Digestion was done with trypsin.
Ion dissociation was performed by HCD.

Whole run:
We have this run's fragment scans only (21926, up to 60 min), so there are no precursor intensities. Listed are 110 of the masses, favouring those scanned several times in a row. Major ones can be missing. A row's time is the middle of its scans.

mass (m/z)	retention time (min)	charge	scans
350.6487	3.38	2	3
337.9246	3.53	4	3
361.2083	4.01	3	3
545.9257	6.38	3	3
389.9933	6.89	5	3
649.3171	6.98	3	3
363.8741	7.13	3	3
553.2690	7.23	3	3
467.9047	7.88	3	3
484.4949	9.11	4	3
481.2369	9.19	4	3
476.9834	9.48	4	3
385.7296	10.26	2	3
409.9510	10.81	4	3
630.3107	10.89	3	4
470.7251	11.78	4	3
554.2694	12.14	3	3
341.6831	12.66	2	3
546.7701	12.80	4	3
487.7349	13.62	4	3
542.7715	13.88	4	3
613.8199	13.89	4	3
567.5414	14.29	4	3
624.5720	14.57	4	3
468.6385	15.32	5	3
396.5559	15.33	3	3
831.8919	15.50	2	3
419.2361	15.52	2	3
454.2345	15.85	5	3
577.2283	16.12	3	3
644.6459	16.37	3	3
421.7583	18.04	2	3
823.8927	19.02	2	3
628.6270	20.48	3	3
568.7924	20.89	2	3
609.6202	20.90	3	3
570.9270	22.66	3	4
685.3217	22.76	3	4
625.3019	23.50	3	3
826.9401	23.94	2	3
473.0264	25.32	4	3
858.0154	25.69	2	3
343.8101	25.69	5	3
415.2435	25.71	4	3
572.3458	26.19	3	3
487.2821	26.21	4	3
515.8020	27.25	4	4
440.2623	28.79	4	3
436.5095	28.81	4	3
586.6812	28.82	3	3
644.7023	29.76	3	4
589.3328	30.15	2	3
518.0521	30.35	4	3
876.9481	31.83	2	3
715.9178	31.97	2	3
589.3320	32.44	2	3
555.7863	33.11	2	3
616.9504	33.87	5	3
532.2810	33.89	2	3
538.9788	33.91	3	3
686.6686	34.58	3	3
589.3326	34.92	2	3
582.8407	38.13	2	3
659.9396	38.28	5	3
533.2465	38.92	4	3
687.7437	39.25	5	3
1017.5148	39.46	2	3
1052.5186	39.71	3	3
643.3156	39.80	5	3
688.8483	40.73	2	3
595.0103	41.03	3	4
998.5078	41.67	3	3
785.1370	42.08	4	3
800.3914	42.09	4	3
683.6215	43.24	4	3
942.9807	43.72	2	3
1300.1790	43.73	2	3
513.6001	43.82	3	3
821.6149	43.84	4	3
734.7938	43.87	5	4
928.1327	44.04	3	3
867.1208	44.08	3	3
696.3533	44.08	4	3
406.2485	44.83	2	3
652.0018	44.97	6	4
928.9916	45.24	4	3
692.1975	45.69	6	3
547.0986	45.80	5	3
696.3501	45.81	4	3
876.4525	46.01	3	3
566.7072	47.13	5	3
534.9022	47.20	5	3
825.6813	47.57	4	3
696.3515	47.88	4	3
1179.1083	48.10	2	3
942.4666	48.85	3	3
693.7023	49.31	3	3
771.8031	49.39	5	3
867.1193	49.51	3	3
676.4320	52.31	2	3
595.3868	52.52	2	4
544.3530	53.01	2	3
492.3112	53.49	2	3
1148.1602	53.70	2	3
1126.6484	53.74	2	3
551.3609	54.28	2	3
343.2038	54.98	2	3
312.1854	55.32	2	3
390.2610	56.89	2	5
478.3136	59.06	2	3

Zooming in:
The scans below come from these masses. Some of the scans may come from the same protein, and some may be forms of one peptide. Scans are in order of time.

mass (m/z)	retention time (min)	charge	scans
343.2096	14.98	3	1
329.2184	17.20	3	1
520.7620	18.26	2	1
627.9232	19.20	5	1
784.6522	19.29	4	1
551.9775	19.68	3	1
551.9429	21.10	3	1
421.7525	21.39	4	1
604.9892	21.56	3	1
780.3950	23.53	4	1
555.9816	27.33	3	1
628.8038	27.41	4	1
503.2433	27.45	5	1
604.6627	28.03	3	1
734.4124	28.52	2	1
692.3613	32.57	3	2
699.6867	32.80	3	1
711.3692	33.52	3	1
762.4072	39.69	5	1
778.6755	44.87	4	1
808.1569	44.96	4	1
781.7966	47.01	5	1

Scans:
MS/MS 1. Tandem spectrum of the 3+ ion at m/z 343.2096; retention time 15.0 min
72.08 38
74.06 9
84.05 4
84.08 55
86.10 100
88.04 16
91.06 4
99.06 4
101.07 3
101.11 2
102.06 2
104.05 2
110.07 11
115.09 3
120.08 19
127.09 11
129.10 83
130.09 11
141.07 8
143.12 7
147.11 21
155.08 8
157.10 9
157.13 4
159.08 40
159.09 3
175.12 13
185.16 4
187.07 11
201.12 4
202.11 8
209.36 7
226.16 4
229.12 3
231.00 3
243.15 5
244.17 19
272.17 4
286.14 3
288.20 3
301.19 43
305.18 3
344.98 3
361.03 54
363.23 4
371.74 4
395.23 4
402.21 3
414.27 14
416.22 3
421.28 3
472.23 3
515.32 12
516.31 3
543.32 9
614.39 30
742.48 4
Fragment annotation:
m/z 86.10: imm(L/I)
m/z 129.10: y1-H2O
m/z 84.08: imm(K-NH3)
m/z 301.19: y3
m/z 159.08: a2
m/z 72.08: imm(V)
m/z 614.39: y6
m/z 147.11: y1
m/z 244.17: y2
m/z 88.04: a1
m/z 414.27: y4
m/z 515.32: y5
m/z 130.09: y1-NH3
m/z 187.07: b2
m/z 127.09: internal GP-CO
m/z 74.06: y1++
m/z 155.08: internal GP
m/z 742.48: y7
m/z 371.74: y7++
m/z 363.23: y7-NH3++
m/z 226.16: y2-H2O
m/z 201.12: internal VT
m/z 421.28: y8++
m/z 286.14: b3
m/z 101.11: imm(K)
Peptide matches:
- DAVKVTLGPK [very strong, 99%]

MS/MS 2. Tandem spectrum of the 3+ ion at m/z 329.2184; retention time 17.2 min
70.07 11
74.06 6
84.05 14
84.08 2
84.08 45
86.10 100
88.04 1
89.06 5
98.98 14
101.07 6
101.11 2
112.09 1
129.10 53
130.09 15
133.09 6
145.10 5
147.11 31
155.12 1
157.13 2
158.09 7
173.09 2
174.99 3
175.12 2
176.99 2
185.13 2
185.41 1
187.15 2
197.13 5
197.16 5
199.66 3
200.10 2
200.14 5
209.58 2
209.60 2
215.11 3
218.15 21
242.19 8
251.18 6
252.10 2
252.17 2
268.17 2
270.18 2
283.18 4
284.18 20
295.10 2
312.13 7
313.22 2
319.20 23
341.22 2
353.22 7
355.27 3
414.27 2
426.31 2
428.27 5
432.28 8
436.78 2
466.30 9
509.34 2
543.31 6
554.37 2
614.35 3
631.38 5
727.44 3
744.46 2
Fragment annotation:
m/z 86.10: imm(L/I)
m/z 129.10: y1-H2O
m/z 84.08: imm(K-NH3)
m/z 147.11: y1
m/z 319.20: y3
m/z 218.15: y2
m/z 130.09: y1-NH3
m/z 84.05: imm(Q-NH3)
m/z 242.19: b2
m/z 432.28: y4
m/z 74.06: y1++
m/z 101.07: imm(Q)
m/z 543.31: y5-NH3
m/z 145.10: internal TA-CO
m/z 631.38: y6
m/z 428.27: y8-NH3++
m/z 200.14: y2-H2O
m/z 727.44: y7-NH3
m/z 355.27: b3
m/z 614.35: y6-NH3
m/z 173.09: internal TA
m/z 185.13: internal LA
m/z 436.78: y8++
m/z 101.11: imm(K)
m/z 414.27: y4-H2O
m/z 157.13: internal LA-CO
m/z 554.37: b5
m/z 744.46: y7
m/z 313.22: internal KLA
m/z 200.10: internal AQ
m/z 426.31: b4
Peptide matches:
- LKLAQLTAK [very strong, 99%]

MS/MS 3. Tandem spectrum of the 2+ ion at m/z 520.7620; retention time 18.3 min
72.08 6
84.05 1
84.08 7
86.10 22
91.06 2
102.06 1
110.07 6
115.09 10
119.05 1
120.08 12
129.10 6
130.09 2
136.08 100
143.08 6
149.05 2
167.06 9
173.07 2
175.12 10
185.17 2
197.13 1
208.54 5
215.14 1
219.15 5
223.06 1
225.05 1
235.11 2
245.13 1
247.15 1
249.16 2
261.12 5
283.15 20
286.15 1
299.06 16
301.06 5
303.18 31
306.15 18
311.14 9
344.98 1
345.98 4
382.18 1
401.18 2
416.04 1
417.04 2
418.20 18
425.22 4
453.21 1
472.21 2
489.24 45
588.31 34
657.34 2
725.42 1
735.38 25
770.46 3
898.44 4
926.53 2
Fragment annotation:
m/z 136.08: imm(Y)
m/z 489.24: y5
m/z 588.31: y6
m/z 303.18: y3
m/z 735.38: y7
m/z 283.15: internal YF-CO
m/z 418.20: y4
m/z 306.15: b3
m/z 120.08: imm(F)
m/z 175.12: y1
m/z 115.09: a2
m/z 311.14: internal YF
m/z 143.08: b2
m/z 72.08: imm(V)
m/z 219.15: internal FV-CO
m/z 898.44: y8
m/z 425.22: a4
m/z 235.11: internal AY
m/z 401.18: y4-NH3
m/z 472.21: y5-NH3
m/z 245.13: y5++
m/z 247.15: internal FV
m/z 286.15: y3-NH3
m/z 453.21: b4
m/z 382.18: internal AYF
Peptide matches:
- AAYFVAN(deam)GAR [very strong, 99%]

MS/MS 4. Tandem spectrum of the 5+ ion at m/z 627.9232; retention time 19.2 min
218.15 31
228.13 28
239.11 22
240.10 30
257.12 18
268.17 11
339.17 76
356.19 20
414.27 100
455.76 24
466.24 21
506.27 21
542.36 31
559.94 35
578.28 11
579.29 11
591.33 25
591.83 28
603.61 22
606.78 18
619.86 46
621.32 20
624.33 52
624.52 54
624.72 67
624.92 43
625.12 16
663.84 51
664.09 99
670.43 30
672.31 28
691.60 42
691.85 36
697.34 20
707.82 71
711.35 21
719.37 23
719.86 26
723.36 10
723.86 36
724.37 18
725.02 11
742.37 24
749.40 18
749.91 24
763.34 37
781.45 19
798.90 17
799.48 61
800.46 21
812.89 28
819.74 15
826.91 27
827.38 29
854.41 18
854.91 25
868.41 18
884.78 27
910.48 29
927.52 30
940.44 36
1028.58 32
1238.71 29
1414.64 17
Fragment annotation:
m/z 414.27: y4
m/z 339.17: b3-NH3
m/z 624.72: precursor-NH3^5 M+1
m/z 799.48: y7
m/z 624.52: precursor-NH3^5
m/z 624.33: precursor-H2O^5
m/z 619.86: y11++
m/z 624.92: precursor-NH3^5 M+2
m/z 940.44: b16-H2O++
m/z 1028.58: y9
m/z 542.36: y5
m/z 218.15: y2
m/z 670.43: y6
m/z 927.52: y8
m/z 1238.71: y11
m/z 228.13: b2
m/z 884.78: y23+++
m/z 742.37: b12-H2O++
m/z 455.76: y8-NH3++
m/z 749.91: y14++ M+1
m/z 506.27: y9-NH3++
m/z 466.24: b4-H2O
m/z 356.19: b3
m/z 781.45: y7-H2O
m/z 749.40: y14++
m/z 257.12: internal QQ
m/z 625.12: precursor-NH3^5 M+3
m/z 268.17: internal PVA
Peptide matches:
- QVQQPVMDRYQQHGMAPLTQEQKPVAK [strong, 90%]

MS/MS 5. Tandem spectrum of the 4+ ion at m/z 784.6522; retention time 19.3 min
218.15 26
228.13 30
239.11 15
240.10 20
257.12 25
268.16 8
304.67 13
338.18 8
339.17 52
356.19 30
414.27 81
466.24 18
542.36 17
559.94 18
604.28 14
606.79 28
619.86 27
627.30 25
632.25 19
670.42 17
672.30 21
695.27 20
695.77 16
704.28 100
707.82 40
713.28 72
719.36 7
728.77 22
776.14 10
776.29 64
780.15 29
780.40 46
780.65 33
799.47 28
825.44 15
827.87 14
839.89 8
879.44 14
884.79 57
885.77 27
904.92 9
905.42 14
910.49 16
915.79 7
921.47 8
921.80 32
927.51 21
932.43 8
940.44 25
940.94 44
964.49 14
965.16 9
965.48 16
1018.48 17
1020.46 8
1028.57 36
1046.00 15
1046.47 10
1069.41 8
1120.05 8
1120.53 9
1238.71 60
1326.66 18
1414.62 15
The same neutral mass as scan 4, in a different charge state and at about the same time. The peaks in common include scan 4's y5, y6, y7, y8, y9, y11, y11++ and y23+++.
Fragment annotation:
m/z 414.27: y4
m/z 1238.71: y11
m/z 884.79: y23+++
m/z 339.17: b3-NH3
m/z 780.40: precursor-NH3++++
m/z 940.94: b16-NH3++
m/z 1028.57: y9
m/z 780.65: precursor-NH3++++ M+1
m/z 228.13: b2
m/z 356.19: b3
m/z 780.15: precursor-H2O++++
m/z 799.47: y7
m/z 619.86: y11++
m/z 218.15: y2
m/z 257.12: internal QQ
m/z 940.44: b16-H2O++
m/z 927.51: y8
m/z 1326.66: y23++
m/z 466.24: b4-H2O
m/z 670.42: y6
m/z 542.36: y5
m/z 910.49: y8-NH3
m/z 1046.00: b18-NH3++
m/z 905.42: b15-NH3++
m/z 904.92: b15-H2O++
m/z 839.89: b14-NH3++
m/z 268.16: internal PVA
m/z 338.18: b3-H2O
Peptide matches:
- QVQQPVMDRYQQHGMAPLTQEQKPVAK [strong, 90%]

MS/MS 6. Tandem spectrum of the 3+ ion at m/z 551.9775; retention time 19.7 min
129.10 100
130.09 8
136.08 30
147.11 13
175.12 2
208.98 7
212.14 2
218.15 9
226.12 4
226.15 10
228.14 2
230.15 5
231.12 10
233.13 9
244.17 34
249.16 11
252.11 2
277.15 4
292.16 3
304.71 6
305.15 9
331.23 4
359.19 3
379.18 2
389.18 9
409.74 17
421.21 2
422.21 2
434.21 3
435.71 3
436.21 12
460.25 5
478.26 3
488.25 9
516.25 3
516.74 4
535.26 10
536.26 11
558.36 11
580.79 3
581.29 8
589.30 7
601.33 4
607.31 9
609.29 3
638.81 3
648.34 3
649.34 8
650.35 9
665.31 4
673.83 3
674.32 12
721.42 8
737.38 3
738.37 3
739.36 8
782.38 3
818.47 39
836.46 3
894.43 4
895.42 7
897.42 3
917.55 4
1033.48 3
Fragment annotation:
m/z 129.10: y1-H2O
m/z 818.47: y8
m/z 136.08: imm(Y)
m/z 409.74: y8++
m/z 147.11: y1
m/z 558.36: y6
m/z 389.18: internal PYGA
m/z 218.15: y2
m/z 305.15: b5++
m/z 488.25: internal PYGAV
m/z 721.42: y7
m/z 130.09: y1-NH3
m/z 581.29: a5
m/z 230.15: b2
m/z 601.33: internal PYGAVL
m/z 331.23: y3
m/z 917.55: y9
m/z 609.29: b5
m/z 737.38: b6
m/z 359.19: b3
m/z 836.46: b7
m/z 212.14: b2-H2O
Peptide matches:
- TKESYKVPYGAVLAK [very strong, 99%]

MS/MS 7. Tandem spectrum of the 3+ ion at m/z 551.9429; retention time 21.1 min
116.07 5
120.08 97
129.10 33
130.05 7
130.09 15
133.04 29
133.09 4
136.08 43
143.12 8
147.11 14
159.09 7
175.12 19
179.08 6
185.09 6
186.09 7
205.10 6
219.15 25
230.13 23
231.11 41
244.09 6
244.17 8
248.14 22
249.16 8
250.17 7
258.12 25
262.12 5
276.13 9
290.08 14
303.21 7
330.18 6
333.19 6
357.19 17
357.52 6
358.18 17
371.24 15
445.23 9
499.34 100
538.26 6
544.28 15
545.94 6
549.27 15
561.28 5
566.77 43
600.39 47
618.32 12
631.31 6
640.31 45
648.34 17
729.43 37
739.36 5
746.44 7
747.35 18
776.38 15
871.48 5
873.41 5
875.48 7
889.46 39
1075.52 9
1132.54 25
Fragment annotation:
m/z 499.34: y4
m/z 120.08: imm(F)
m/z 600.39: y5
m/z 640.31: y11++
m/z 566.77: y10++
m/z 889.46: y7
m/z 729.43: y6
m/z 129.10: y1-H2O
m/z 133.04: imm(C(cam))
m/z 258.12: b2-H2O
m/z 1132.54: y10
m/z 248.14: a2
m/z 747.35: b7-H2O
m/z 358.18: b3-NH3
m/z 357.19: b3-H2O
m/z 130.09: y1-NH3
m/z 147.11: y1
m/z 290.08: internal EC(cam)
m/z 1075.52: y9
m/z 445.23: y7++
m/z 276.13: b2
m/z 250.17: y4++
m/z 303.21: y2
m/z 538.26: y9++
m/z 205.10: internal FG
m/z 545.94: precursor-H2O+++
m/z 244.09: internal GGE
m/z 631.31: y11-H2O++
m/z 561.28: b5-H2O
m/z 262.12: internal FGG
Peptide matches:
- QFVFGGEC(cam)ETPVRK [very strong, 99%]

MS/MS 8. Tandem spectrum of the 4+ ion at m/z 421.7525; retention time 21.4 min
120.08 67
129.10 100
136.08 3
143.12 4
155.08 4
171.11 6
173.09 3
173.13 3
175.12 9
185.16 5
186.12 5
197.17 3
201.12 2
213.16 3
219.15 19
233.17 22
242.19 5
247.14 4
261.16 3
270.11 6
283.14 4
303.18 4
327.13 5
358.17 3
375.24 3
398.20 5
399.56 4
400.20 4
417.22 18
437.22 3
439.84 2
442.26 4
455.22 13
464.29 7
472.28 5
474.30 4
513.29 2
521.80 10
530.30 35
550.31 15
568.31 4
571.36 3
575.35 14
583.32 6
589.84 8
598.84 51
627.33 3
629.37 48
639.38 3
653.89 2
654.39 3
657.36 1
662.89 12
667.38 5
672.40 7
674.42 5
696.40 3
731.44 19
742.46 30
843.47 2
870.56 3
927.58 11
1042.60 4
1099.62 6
Fragment annotation:
m/z 120.08: imm(F)
m/z 598.84: y11++
m/z 629.37: y5
m/z 530.30: y4
m/z 742.46: y6
m/z 233.17: internal FI-CO
m/z 219.15: a2
m/z 417.22: y3
m/z 550.31: y10++
m/z 455.22: internal PGN(deam)GK
m/z 662.89: y12++
m/z 927.58: y8
m/z 521.80: y9++
m/z 175.12: y1
m/z 464.29: y8++
m/z 1099.62: y10
m/z 270.11: internal PGN(deam)
m/z 185.16: internal IV-CO
m/z 186.12: internal GK
m/z 327.13: internal PGN(deam)G
m/z 242.19: internal IK
m/z 400.20: y3-NH3
m/z 442.26: y12+++
m/z 1042.60: y9
m/z 247.14: b2
m/z 568.31: internal PGN(deam)GKI
m/z 303.18: y2
m/z 399.56: y11+++
m/z 155.08: internal PG
m/z 870.56: y7
m/z 358.17: internal GN(deam)GK
m/z 261.16: internal FI
m/z 213.16: internal IV
m/z 513.29: y9-NH3++
Peptide matches:
- VFIKPGN(deam)GKIVINQR [very strong, 99%]

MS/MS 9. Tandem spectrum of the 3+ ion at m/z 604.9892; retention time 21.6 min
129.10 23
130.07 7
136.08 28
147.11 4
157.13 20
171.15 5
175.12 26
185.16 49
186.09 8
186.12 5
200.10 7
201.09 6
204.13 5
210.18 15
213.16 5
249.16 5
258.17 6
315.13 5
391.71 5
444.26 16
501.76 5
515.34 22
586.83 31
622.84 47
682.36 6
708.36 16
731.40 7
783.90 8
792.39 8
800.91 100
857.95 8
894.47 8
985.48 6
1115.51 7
Fragment annotation:
m/z 800.91: y15++
m/z 185.16: a2
m/z 586.83: y11++
m/z 175.12: y1
m/z 515.34: y4
m/z 444.26: y8++
m/z 708.36: y13++
m/z 792.39: y15-NH3++
m/z 186.09: internal GQ
m/z 258.17: y4++
m/z 201.09: internal EA
m/z 501.76: y9++
m/z 213.16: b2
m/z 315.13: internal NEA
Peptide matches:
- VIGQNEAVDAVSN(deam)AIRR [strong, 90%]

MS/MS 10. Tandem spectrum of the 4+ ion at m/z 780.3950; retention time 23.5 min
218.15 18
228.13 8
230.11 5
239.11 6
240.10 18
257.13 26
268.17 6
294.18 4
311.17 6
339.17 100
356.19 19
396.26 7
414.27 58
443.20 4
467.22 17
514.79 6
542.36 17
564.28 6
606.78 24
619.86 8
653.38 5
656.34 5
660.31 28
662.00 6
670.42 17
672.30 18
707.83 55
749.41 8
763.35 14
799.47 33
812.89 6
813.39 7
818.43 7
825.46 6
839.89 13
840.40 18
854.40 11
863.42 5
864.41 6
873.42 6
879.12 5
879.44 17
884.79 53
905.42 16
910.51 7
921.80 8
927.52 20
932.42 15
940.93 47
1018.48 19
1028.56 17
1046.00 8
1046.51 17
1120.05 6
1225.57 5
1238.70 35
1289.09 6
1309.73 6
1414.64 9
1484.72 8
Against scan 4, the neutral mass is about 17.03 Da lighter. The peaks in common include that scan's y6, y7, y8, y9, y11, y11++, y14++ and y23+++. Shifted by that mass: scan 4's b3 to 339.17.
Fragment annotation:
m/z 339.17: b3
m/z 414.27: y4
m/z 884.79: y23+++
m/z 940.93: b16++
m/z 1238.70: y11
m/z 799.47: y7
m/z 257.13: internal QQ
m/z 927.52: y8
m/z 356.19: internal VQQ
m/z 218.15: y2
m/z 1028.56: y9
m/z 542.36: y5
m/z 670.42: y6
m/z 1046.51: b18++ M+1
m/z 467.22: b4
m/z 905.42: b15++
m/z 932.42: b16-NH3++
m/z 839.89: b14++
m/z 1046.00: b18++
m/z 619.86: y11++
m/z 749.41: y14++
m/z 1484.72: b12
m/z 228.13: internal VQ
m/z 910.51: y8-NH3
m/z 396.26: y4-H2O
m/z 1289.09: b22++
m/z 268.17: internal PVA
m/z 1309.73: y12
m/z 514.79: y9++
m/z 564.28: b5
m/z 311.17: a3
m/z 230.11: internal TQ
Peptide matches:
- (pyro)-QVQQPVMDRYQQHGMAPLTQEQKPVAK [very strong, 99%]

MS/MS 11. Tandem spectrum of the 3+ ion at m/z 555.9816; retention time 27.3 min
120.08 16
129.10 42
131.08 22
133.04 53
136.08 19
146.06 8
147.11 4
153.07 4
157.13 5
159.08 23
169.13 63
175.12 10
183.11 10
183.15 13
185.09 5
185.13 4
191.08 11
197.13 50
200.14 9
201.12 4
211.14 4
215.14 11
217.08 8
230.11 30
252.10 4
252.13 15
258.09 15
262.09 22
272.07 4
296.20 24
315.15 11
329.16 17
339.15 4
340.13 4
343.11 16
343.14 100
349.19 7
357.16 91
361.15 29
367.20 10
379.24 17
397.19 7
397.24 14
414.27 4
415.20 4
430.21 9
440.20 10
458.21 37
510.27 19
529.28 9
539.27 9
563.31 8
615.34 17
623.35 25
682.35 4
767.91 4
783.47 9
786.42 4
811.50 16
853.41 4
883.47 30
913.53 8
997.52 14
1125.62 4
Fragment annotation:
m/z 883.47: y7
m/z 230.11: b3
m/z 623.35: y5
m/z 159.08: b2
m/z 131.08: a2
m/z 510.27: y4
m/z 136.08: imm(Y)
m/z 997.52: y8
m/z 175.12: y1
m/z 783.47: b8
m/z 563.31: y9++
m/z 786.42: y6
m/z 1125.62: y9
Peptide matches:
- SAALVVKNPYLTYAR [very strong, 99%]

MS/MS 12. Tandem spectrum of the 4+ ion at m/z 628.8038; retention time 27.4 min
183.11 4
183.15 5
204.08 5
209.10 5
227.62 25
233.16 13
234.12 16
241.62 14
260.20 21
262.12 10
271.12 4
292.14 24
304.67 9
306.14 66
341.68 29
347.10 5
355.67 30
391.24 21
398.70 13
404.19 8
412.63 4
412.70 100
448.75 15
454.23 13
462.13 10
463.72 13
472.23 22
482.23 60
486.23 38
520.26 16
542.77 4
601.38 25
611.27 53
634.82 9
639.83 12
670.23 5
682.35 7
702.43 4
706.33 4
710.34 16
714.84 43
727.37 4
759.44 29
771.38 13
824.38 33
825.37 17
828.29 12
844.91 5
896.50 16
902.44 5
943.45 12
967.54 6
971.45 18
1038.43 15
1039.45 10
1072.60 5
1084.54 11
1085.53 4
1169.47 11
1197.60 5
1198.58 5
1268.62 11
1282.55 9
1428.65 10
Fragment annotation:
m/z 412.70: b7++
m/z 306.14: b5++
m/z 482.23: b4
m/z 611.27: b5
m/z 714.84: y13++
m/z 486.23: b8++
m/z 824.38: b7
m/z 355.67: b6++
m/z 759.44: y7
m/z 601.38: y5
m/z 260.20: y2
m/z 391.24: y3
m/z 971.45: b8
m/z 234.12: internal NF-CO
m/z 710.34: b6
m/z 896.50: y8
m/z 448.75: y8++
m/z 241.62: b4++
m/z 771.38: y14++
m/z 454.23: a4
m/z 943.45: a8
m/z 1084.54: b9
m/z 1268.62: y12
m/z 262.12: internal NF
m/z 462.13: internal C(cam)ADD
m/z 1428.65: y13
m/z 634.82: y12++
m/z 404.19: b7-NH3++
m/z 967.54: y9
m/z 844.91: y15++
m/z 209.10: internal AH
m/z 347.10: internal C(cam)AD
m/z 1197.60: y11
m/z 542.77: b9++
m/z 706.33: y13-NH3++
m/z 271.12: b2-NH3
m/z 702.43: y6
Peptide matches:
- MRGHEVNFIC(cam)ADDAHGTPIMLK [very strong, 99%]

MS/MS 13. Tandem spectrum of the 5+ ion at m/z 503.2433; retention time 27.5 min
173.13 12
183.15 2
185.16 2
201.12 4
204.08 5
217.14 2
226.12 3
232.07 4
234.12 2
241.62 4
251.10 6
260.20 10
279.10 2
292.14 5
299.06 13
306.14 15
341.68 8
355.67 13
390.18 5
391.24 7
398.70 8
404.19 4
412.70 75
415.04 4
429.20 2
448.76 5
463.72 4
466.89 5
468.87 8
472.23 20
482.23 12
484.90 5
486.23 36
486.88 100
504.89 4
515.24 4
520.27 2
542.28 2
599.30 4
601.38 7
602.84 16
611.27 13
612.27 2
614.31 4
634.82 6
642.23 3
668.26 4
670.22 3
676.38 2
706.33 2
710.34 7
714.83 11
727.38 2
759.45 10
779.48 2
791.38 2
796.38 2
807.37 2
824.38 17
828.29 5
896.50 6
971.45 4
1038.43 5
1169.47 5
The same neutral mass as scan 12, in a different charge state and at about the same time. Recurring here: that scan's y2, y3, y5, y7, y8, y8++, y12++ and y13++.
Fragment annotation:
m/z 412.70: b7++
m/z 486.23: b8++
m/z 824.38: b7
m/z 306.14: b5++
m/z 355.67: b6++
m/z 611.27: b5
m/z 482.23: b4
m/z 714.83: y13++
m/z 759.45: y7
m/z 260.20: y2
m/z 710.34: b6
m/z 601.38: y5
m/z 391.24: y3
m/z 634.82: y12++
m/z 896.50: y8
m/z 448.76: y8++
m/z 204.08: internal C(cam)A-CO
m/z 599.30: y11++
m/z 971.45: b8
m/z 241.62: b4++
m/z 232.07: internal C(cam)A
Peptide matches:
- MRGHEVNFIC(cam)ADDAHGTPIMLK [very strong, 99%]

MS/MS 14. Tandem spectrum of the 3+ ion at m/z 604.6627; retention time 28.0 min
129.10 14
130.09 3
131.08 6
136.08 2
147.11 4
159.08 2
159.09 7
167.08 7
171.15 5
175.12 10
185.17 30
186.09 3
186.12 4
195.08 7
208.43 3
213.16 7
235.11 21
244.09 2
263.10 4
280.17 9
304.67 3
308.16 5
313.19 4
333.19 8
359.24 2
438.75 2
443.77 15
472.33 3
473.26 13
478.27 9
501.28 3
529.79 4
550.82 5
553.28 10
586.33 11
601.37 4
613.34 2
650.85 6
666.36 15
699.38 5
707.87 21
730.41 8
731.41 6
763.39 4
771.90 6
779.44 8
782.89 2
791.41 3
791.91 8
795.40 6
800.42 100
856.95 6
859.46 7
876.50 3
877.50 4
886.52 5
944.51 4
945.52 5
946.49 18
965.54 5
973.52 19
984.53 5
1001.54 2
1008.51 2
Relative to scan 9, the neutral mass is about 0.98 Da lighter. The peaks in common include that scan's b2 and y1. Moved by the same mass, divided by the ion's charge: that scan's y8++ to 443.77, y9++ to 501.28, y11++ to 586.33, y13++ to 707.87, y15++ to 800.42.
Fragment annotation:
m/z 800.42: y15++
m/z 185.17: a2
m/z 707.87: y13++
m/z 443.77: y8++
m/z 586.33: y11++
m/z 175.12: y1
m/z 791.91: y15-NH3++
m/z 213.16: b2
m/z 856.95: y16++
m/z 771.90: y14++
m/z 650.85: y12++
m/z 886.52: y8
m/z 984.53: y9-NH3
m/z 550.82: y10++
m/z 763.39: y14-NH3++
m/z 791.41: y15-H2O++
m/z 501.28: y9++
m/z 186.09: internal GQ
m/z 244.09: internal NE
m/z 1001.54: y9
Peptide matches:
- VIGQNEAVDAVSNAIRR [very strong, 99%]

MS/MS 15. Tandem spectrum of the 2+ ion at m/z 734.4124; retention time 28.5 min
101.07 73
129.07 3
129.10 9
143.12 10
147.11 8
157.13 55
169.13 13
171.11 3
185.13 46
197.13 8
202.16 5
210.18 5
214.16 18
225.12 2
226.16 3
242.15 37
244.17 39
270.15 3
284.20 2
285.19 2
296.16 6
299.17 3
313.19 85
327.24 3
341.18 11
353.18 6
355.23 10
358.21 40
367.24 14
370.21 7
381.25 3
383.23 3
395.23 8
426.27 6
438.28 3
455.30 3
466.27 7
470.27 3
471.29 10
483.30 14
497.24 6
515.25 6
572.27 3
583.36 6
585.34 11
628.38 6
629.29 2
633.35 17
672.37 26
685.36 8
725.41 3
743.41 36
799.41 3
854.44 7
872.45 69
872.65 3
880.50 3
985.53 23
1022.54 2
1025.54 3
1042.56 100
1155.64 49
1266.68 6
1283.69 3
Fragment annotation:
m/z 1042.56: y10
m/z 313.19: b3
m/z 101.07: imm(Q)
m/z 872.45: y8
m/z 157.13: a2
m/z 1155.64: y11
m/z 185.13: b2
m/z 358.21: y3
m/z 244.17: y2
m/z 242.15: internal LQ
m/z 743.41: y7
m/z 672.37: y6
m/z 985.53: y9
m/z 214.16: internal LQ-CO
m/z 633.35: y12-H2O++
m/z 483.30: b5
m/z 585.34: y5
m/z 341.18: y3-NH3
m/z 143.12: internal LG-CO
m/z 355.23: internal LQL
m/z 471.29: y4
m/z 129.10: y1-H2O
m/z 147.11: y1
m/z 466.27: b5-NH3
m/z 854.44: y8-H2O
m/z 1266.68: y12-NH3
m/z 296.16: b3-NH3
m/z 426.27: b4
m/z 299.17: internal QLG
m/z 226.16: y2-H2O
m/z 1025.54: y10-NH3
m/z 1283.69: y12
m/z 171.11: internal LG
m/z 455.30: a5
m/z 284.20: internal LGI
m/z 285.19: a3
Peptide matches:
- ALQLGIEASNINPK [very strong, 99%]

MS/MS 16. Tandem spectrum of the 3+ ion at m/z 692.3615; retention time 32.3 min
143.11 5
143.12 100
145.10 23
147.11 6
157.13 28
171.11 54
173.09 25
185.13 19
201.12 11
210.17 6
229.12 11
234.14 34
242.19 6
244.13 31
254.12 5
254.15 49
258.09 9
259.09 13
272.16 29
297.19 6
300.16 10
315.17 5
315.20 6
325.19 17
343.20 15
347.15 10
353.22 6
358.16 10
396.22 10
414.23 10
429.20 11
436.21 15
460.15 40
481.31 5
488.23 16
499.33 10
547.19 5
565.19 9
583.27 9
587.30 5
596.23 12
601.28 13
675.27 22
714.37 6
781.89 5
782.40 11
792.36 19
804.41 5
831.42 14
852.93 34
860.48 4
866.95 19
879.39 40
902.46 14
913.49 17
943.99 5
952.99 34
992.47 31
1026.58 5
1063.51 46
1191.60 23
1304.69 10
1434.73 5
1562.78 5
Fragment annotation:
m/z 143.12: a2
m/z 171.11: b2
m/z 254.15: b3-H2O
m/z 1063.51: y10
m/z 460.15: internal PC(cam)SD
m/z 879.39: y8
m/z 234.14: y2
m/z 952.99: y18++
m/z 244.13: internal TAA
m/z 992.47: y9
m/z 272.16: b3
m/z 157.13: internal AL-CO
m/z 173.09: internal TA
m/z 145.10: internal TA-CO
m/z 1191.60: y11
m/z 675.27: y6-H2O
m/z 185.13: internal AL
m/z 792.36: y7
m/z 866.95: y16++
m/z 325.19: b4-H2O
m/z 488.23: y9-NH3++
m/z 343.20: b4
m/z 436.21: y4
m/z 902.46: y17++
m/z 831.42: y15++
m/z 259.09: internal EE
m/z 596.23: y5
m/z 201.12: internal VT
m/z 229.12: internal VE
m/z 429.20: internal AVEE
m/z 358.16: internal VEE
m/z 1304.69: y12
m/z 396.22: b5-H2O
m/z 347.15: y6++
m/z 414.23: b5
m/z 300.16: internal AVE
m/z 258.09: internal PC(cam)
m/z 147.11: y1
m/z 242.19: internal LK
m/z 315.20: a4
m/z 587.30: y11-H2O++
m/z 1562.78: y14
m/z 781.89: y14++
m/z 943.99: y18-H2O++
Peptide matches:
- AVTAAVEELKALSVPC(cam)SDSK [very strong, 99%]

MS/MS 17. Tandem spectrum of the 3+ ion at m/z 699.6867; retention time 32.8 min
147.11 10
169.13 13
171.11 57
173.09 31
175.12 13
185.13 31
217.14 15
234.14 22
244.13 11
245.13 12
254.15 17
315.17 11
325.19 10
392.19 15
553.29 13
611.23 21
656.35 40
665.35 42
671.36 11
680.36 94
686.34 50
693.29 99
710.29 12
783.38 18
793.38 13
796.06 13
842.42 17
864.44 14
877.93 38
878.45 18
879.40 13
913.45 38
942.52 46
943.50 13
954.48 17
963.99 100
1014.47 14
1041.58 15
Compared with scan 16, this peptide measures about 21.98 Da heavier. Recurring here: that scan's b2, y1, y2 and y8. Moved by the same mass, divided by the ion's charge: that scan's y15++ to 842.42, y16++ to 877.93, y17++ to 913.45, y18++ to 963.99.
Fragment annotation:
m/z 963.99: y18++
m/z 693.29: y6
m/z 171.11: b2
m/z 877.93: y16++
m/z 913.45: y17++
m/z 185.13: internal AL
m/z 173.09: internal TA
m/z 234.14: y2
m/z 842.42: y15++
m/z 254.15: b3-H2O
m/z 879.40: y8
m/z 793.38: b8
m/z 553.29: b11++
m/z 244.13: internal TAA
m/z 147.11: y1
m/z 325.19: b4-H2O
Peptide matches:
- AVTAAVEELKALSVPC(cam)SDSK with a sodium ion in place of a proton (+21.982 Da); the site is not settled [strong, 90%]

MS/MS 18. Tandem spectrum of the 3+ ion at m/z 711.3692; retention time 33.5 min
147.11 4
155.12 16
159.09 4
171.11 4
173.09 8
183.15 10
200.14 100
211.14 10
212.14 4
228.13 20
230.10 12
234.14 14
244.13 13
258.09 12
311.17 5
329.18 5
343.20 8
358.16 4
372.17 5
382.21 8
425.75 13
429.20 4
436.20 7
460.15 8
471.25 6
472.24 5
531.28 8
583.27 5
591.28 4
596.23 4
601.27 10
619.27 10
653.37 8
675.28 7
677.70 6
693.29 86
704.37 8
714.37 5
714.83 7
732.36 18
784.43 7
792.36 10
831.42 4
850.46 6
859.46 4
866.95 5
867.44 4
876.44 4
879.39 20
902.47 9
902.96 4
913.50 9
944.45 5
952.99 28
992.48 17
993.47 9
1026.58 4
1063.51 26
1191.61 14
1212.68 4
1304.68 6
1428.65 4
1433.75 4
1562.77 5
Against scan 16, this peptide measures about 57.02 Da heavier. Recurring here: scan 16's y10, y11, y12, y14, y15++, y16++, y17++ and y18++. Moved by the same mass: that scan's b2 to 228.13, b3 to 329.18, b5 to 471.25.
Fragment annotation:
m/z 200.14: a2
m/z 693.29: y6
m/z 952.99: y18++
m/z 1063.51: y10
m/z 879.39: y8
m/z 228.13: b2
m/z 992.48: y9
m/z 1191.61: y11
m/z 234.14: y2
m/z 244.13: internal TAA
m/z 230.10: internal PC(cam)-CO
m/z 258.09: internal PC(cam)
m/z 792.36: y7
m/z 902.47: y17++
m/z 460.15: internal PC(cam)SD
m/z 343.20: internal VTAA
m/z 382.21: b4-H2O
m/z 173.09: internal TA
m/z 436.20: y4
m/z 675.28: y6-H2O
m/z 1304.68: y12
m/z 471.25: b5
m/z 866.95: y16++
m/z 311.17: b3-H2O
m/z 372.17: internal EEL
m/z 329.18: b3
m/z 1562.77: y14
m/z 831.42: y15++
m/z 429.20: internal AVEE
m/z 358.16: internal VEE
m/z 147.11: y1
m/z 171.11: internal AV
Peptide matches:
- (cam)-AVTAAVEELKALSVPC(cam)SDSK [moderate, 70%]

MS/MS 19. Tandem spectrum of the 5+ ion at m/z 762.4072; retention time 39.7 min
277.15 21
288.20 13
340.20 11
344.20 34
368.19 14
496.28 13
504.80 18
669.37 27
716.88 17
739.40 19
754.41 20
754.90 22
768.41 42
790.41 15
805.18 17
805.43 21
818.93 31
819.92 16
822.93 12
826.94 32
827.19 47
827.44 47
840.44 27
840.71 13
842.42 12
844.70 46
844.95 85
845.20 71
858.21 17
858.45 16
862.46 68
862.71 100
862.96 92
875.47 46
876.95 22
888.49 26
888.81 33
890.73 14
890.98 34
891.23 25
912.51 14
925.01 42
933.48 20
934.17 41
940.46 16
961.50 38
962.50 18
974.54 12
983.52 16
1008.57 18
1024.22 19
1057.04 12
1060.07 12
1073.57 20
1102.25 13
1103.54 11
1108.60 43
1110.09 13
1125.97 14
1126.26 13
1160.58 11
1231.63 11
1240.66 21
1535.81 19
Fragment annotation:
m/z 875.47: y15++
m/z 1108.60: y20++
m/z 925.01: y16++
m/z 768.41: y13++
m/z 934.17: y25+++
m/z 344.20: b3-H2O
m/z 818.93: y14++
m/z 669.37: y11++
m/z 888.49: y24+++
m/z 1535.81: y13
m/z 739.40: y20+++
m/z 1024.22: y28+++
m/z 368.19: y6-H2O++
m/z 496.28: y4
m/z 1102.25: y30+++
m/z 1060.07: y19++
m/z 974.54: y17++
Peptide matches:
- FTIAASFGNVHGVYKPGNVVLTPTILRDSQEYVSK [strong, 90%]

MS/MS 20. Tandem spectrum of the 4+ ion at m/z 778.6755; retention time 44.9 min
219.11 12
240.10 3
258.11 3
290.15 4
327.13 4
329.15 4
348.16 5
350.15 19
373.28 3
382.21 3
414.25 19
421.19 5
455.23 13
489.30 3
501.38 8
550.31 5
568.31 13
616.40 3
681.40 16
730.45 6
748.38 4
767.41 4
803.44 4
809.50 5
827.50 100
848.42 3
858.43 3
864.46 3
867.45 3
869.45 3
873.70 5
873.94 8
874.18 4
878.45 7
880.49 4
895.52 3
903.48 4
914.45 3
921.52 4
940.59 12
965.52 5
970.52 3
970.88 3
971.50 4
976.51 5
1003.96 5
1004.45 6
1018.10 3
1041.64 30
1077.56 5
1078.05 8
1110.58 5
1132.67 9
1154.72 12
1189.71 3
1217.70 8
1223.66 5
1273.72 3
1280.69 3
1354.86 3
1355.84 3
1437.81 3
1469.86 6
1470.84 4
Fragment annotation:
m/z 827.50: y7
m/z 1041.64: y9
m/z 414.25: y7++
m/z 350.15: b3
m/z 681.40: internal PNDKLL
m/z 568.31: internal PNDKL
m/z 455.23: internal PNDK
m/z 940.59: y8
m/z 1154.72: y10
m/z 219.11: internal AF
m/z 501.38: y4
m/z 1217.70: y22++
m/z 1078.05: b20-NH3++
m/z 1469.86: y13
m/z 730.45: y6
m/z 809.50: y7-H2O
m/z 348.16: internal FAE
m/z 1077.56: b20-H2O++
m/z 421.19: b4
m/z 921.52: y25+++
m/z 327.13: internal PND
m/z 329.15: internal AEQ
m/z 290.15: internal AFA
m/z 240.10: internal EQ-H2O
m/z 373.28: y3
m/z 258.11: internal EQ
m/z 616.40: y5
Peptide matches:
- MAFAEQGITELSKHVDSLITIPNDKLLK [strong, 90%]

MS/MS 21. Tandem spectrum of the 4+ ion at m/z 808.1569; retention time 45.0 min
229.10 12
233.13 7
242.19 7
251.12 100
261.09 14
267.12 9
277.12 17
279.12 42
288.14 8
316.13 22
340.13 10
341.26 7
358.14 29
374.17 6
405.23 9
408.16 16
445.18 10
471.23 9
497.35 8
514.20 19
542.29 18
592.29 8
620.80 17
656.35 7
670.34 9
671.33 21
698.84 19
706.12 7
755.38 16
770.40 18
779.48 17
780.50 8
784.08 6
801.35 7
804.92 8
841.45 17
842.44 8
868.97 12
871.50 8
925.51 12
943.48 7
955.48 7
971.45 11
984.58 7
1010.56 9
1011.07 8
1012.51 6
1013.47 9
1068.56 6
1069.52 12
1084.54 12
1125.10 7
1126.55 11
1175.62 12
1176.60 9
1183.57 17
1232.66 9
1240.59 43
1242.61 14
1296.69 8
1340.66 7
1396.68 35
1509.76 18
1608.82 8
Fragment annotation:
m/z 251.12: a2
m/z 1240.59: y13
m/z 279.12: b2
m/z 1396.68: y15
m/z 358.14: internal EPM
m/z 671.33: y5
m/z 698.84: y15++
m/z 770.40: y6
m/z 542.29: y4
m/z 1509.76: y16
m/z 841.45: y7
m/z 620.80: y13++
m/z 277.12: internal FE
m/z 1183.57: y12
m/z 408.16: b3
m/z 755.38: y16++
m/z 261.09: internal ME
m/z 1069.52: y10
m/z 1175.62: y24++
m/z 229.10: internal PM
m/z 868.97: y18++
m/z 925.51: y19++
m/z 1126.55: y11
m/z 340.13: internal EPM-H2O
m/z 670.34: y14++
m/z 1010.56: y21++
m/z 405.23: y3
m/z 804.92: y17++
m/z 1608.82: y17
m/z 592.29: y12++
m/z 1296.69: y26++
m/z 242.19: internal IK
m/z 955.48: y8
m/z 1125.10: y23++
m/z 341.26: internal VIK
m/z 374.17: internal FEP
m/z 1012.51: y9
m/z 784.08: y24+++
Peptide matches:
- MFEPMELTNDAVIKVIGVGGGGGNAVEHMVR as its M+2 isotope [very strong, 99%]

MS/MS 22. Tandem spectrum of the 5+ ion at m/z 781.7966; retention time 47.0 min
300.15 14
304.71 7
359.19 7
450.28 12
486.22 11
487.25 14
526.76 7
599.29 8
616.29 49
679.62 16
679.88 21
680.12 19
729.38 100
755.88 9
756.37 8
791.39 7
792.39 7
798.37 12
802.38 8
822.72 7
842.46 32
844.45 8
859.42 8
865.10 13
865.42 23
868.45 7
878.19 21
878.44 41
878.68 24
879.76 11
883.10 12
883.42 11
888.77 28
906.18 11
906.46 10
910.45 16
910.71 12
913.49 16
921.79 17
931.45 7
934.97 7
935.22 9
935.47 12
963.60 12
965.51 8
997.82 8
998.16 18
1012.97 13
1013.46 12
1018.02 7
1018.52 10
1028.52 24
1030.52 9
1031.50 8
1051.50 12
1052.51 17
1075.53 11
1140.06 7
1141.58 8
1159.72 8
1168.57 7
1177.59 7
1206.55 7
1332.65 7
Fragment annotation:
m/z 729.38: y6
m/z 616.29: y5
m/z 842.46: y7
m/z 888.77: b25+++
m/z 1028.52: y9
m/z 998.16: b28+++ M+1
m/z 921.79: b26+++
m/z 913.49: y8
m/z 487.25: y4
m/z 300.15: internal IAD
m/z 865.10: b24+++
m/z 935.47: y17++
m/z 450.28: b4
m/z 486.22: internal LEQD
m/z 1075.53: b20++
m/z 906.46: y25+++
m/z 1018.52: y19-H2O++
m/z 755.88: b14++
m/z 844.45: y23+++
m/z 997.82: b28+++
m/z 359.19: y3
m/z 1332.65: b25++
m/z 1018.02: b19++
Peptide matches:
- AKHLFTSESVSEGHPDKIADQISDAVLDAILEQDPK as its M+1 isotope [strong, 85%]

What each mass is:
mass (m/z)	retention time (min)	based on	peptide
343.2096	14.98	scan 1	DAVKVTLGPK
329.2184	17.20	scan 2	LKLAQLTAK
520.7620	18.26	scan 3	AAYFVAN(deam)GAR
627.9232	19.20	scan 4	QVQQPVMDRYQQHGMAPLTQEQKPVAK
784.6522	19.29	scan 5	QVQQPVMDRYQQHGMAPLTQEQKPVAK
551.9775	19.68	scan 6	TKESYKVPYGAVLAK
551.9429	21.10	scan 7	QFVFGGEC(cam)ETPVRK
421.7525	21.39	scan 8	VFIKPGN(deam)GKIVINQR
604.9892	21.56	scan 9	VIGQNEAVDAVSN(deam)AIRR
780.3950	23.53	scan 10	(pyro)-QVQQPVMDRYQQHGMAPLTQEQKPVAK
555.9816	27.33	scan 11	SAALVVKNPYLTYAR
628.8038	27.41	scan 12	MRGHEVNFIC(cam)ADDAHGTPIMLK
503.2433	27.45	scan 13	MRGHEVNFIC(cam)ADDAHGTPIMLK
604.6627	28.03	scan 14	VIGQNEAVDAVSNAIRR
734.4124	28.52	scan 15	ALQLGIEASNINPK
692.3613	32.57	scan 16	AVTAAVEELKALSVPC(cam)SDSK
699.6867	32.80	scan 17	AVTAAVEELKALSVPC(cam)SDSK and a sodium ion in place of a proton (+21.982 Da), position not fixed by the fragments
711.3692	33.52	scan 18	(cam)-AVTAAVEELKALSVPC(cam)SDSK (uncertain)
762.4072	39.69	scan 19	FTIAASFGNVHGVYKPGNVVLTPTILRDSQEYVSK
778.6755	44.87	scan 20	MAFAEQGITELSKHVDSLITIPNDKLLK
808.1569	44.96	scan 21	MFEPMELTNDAVIKVIGVGGGGGNAVEHMVR as its M+2 isotope
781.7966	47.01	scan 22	AKHLFTSESVSEGHPDKIADQISDAVLDAILEQDPK as its M+1 isotope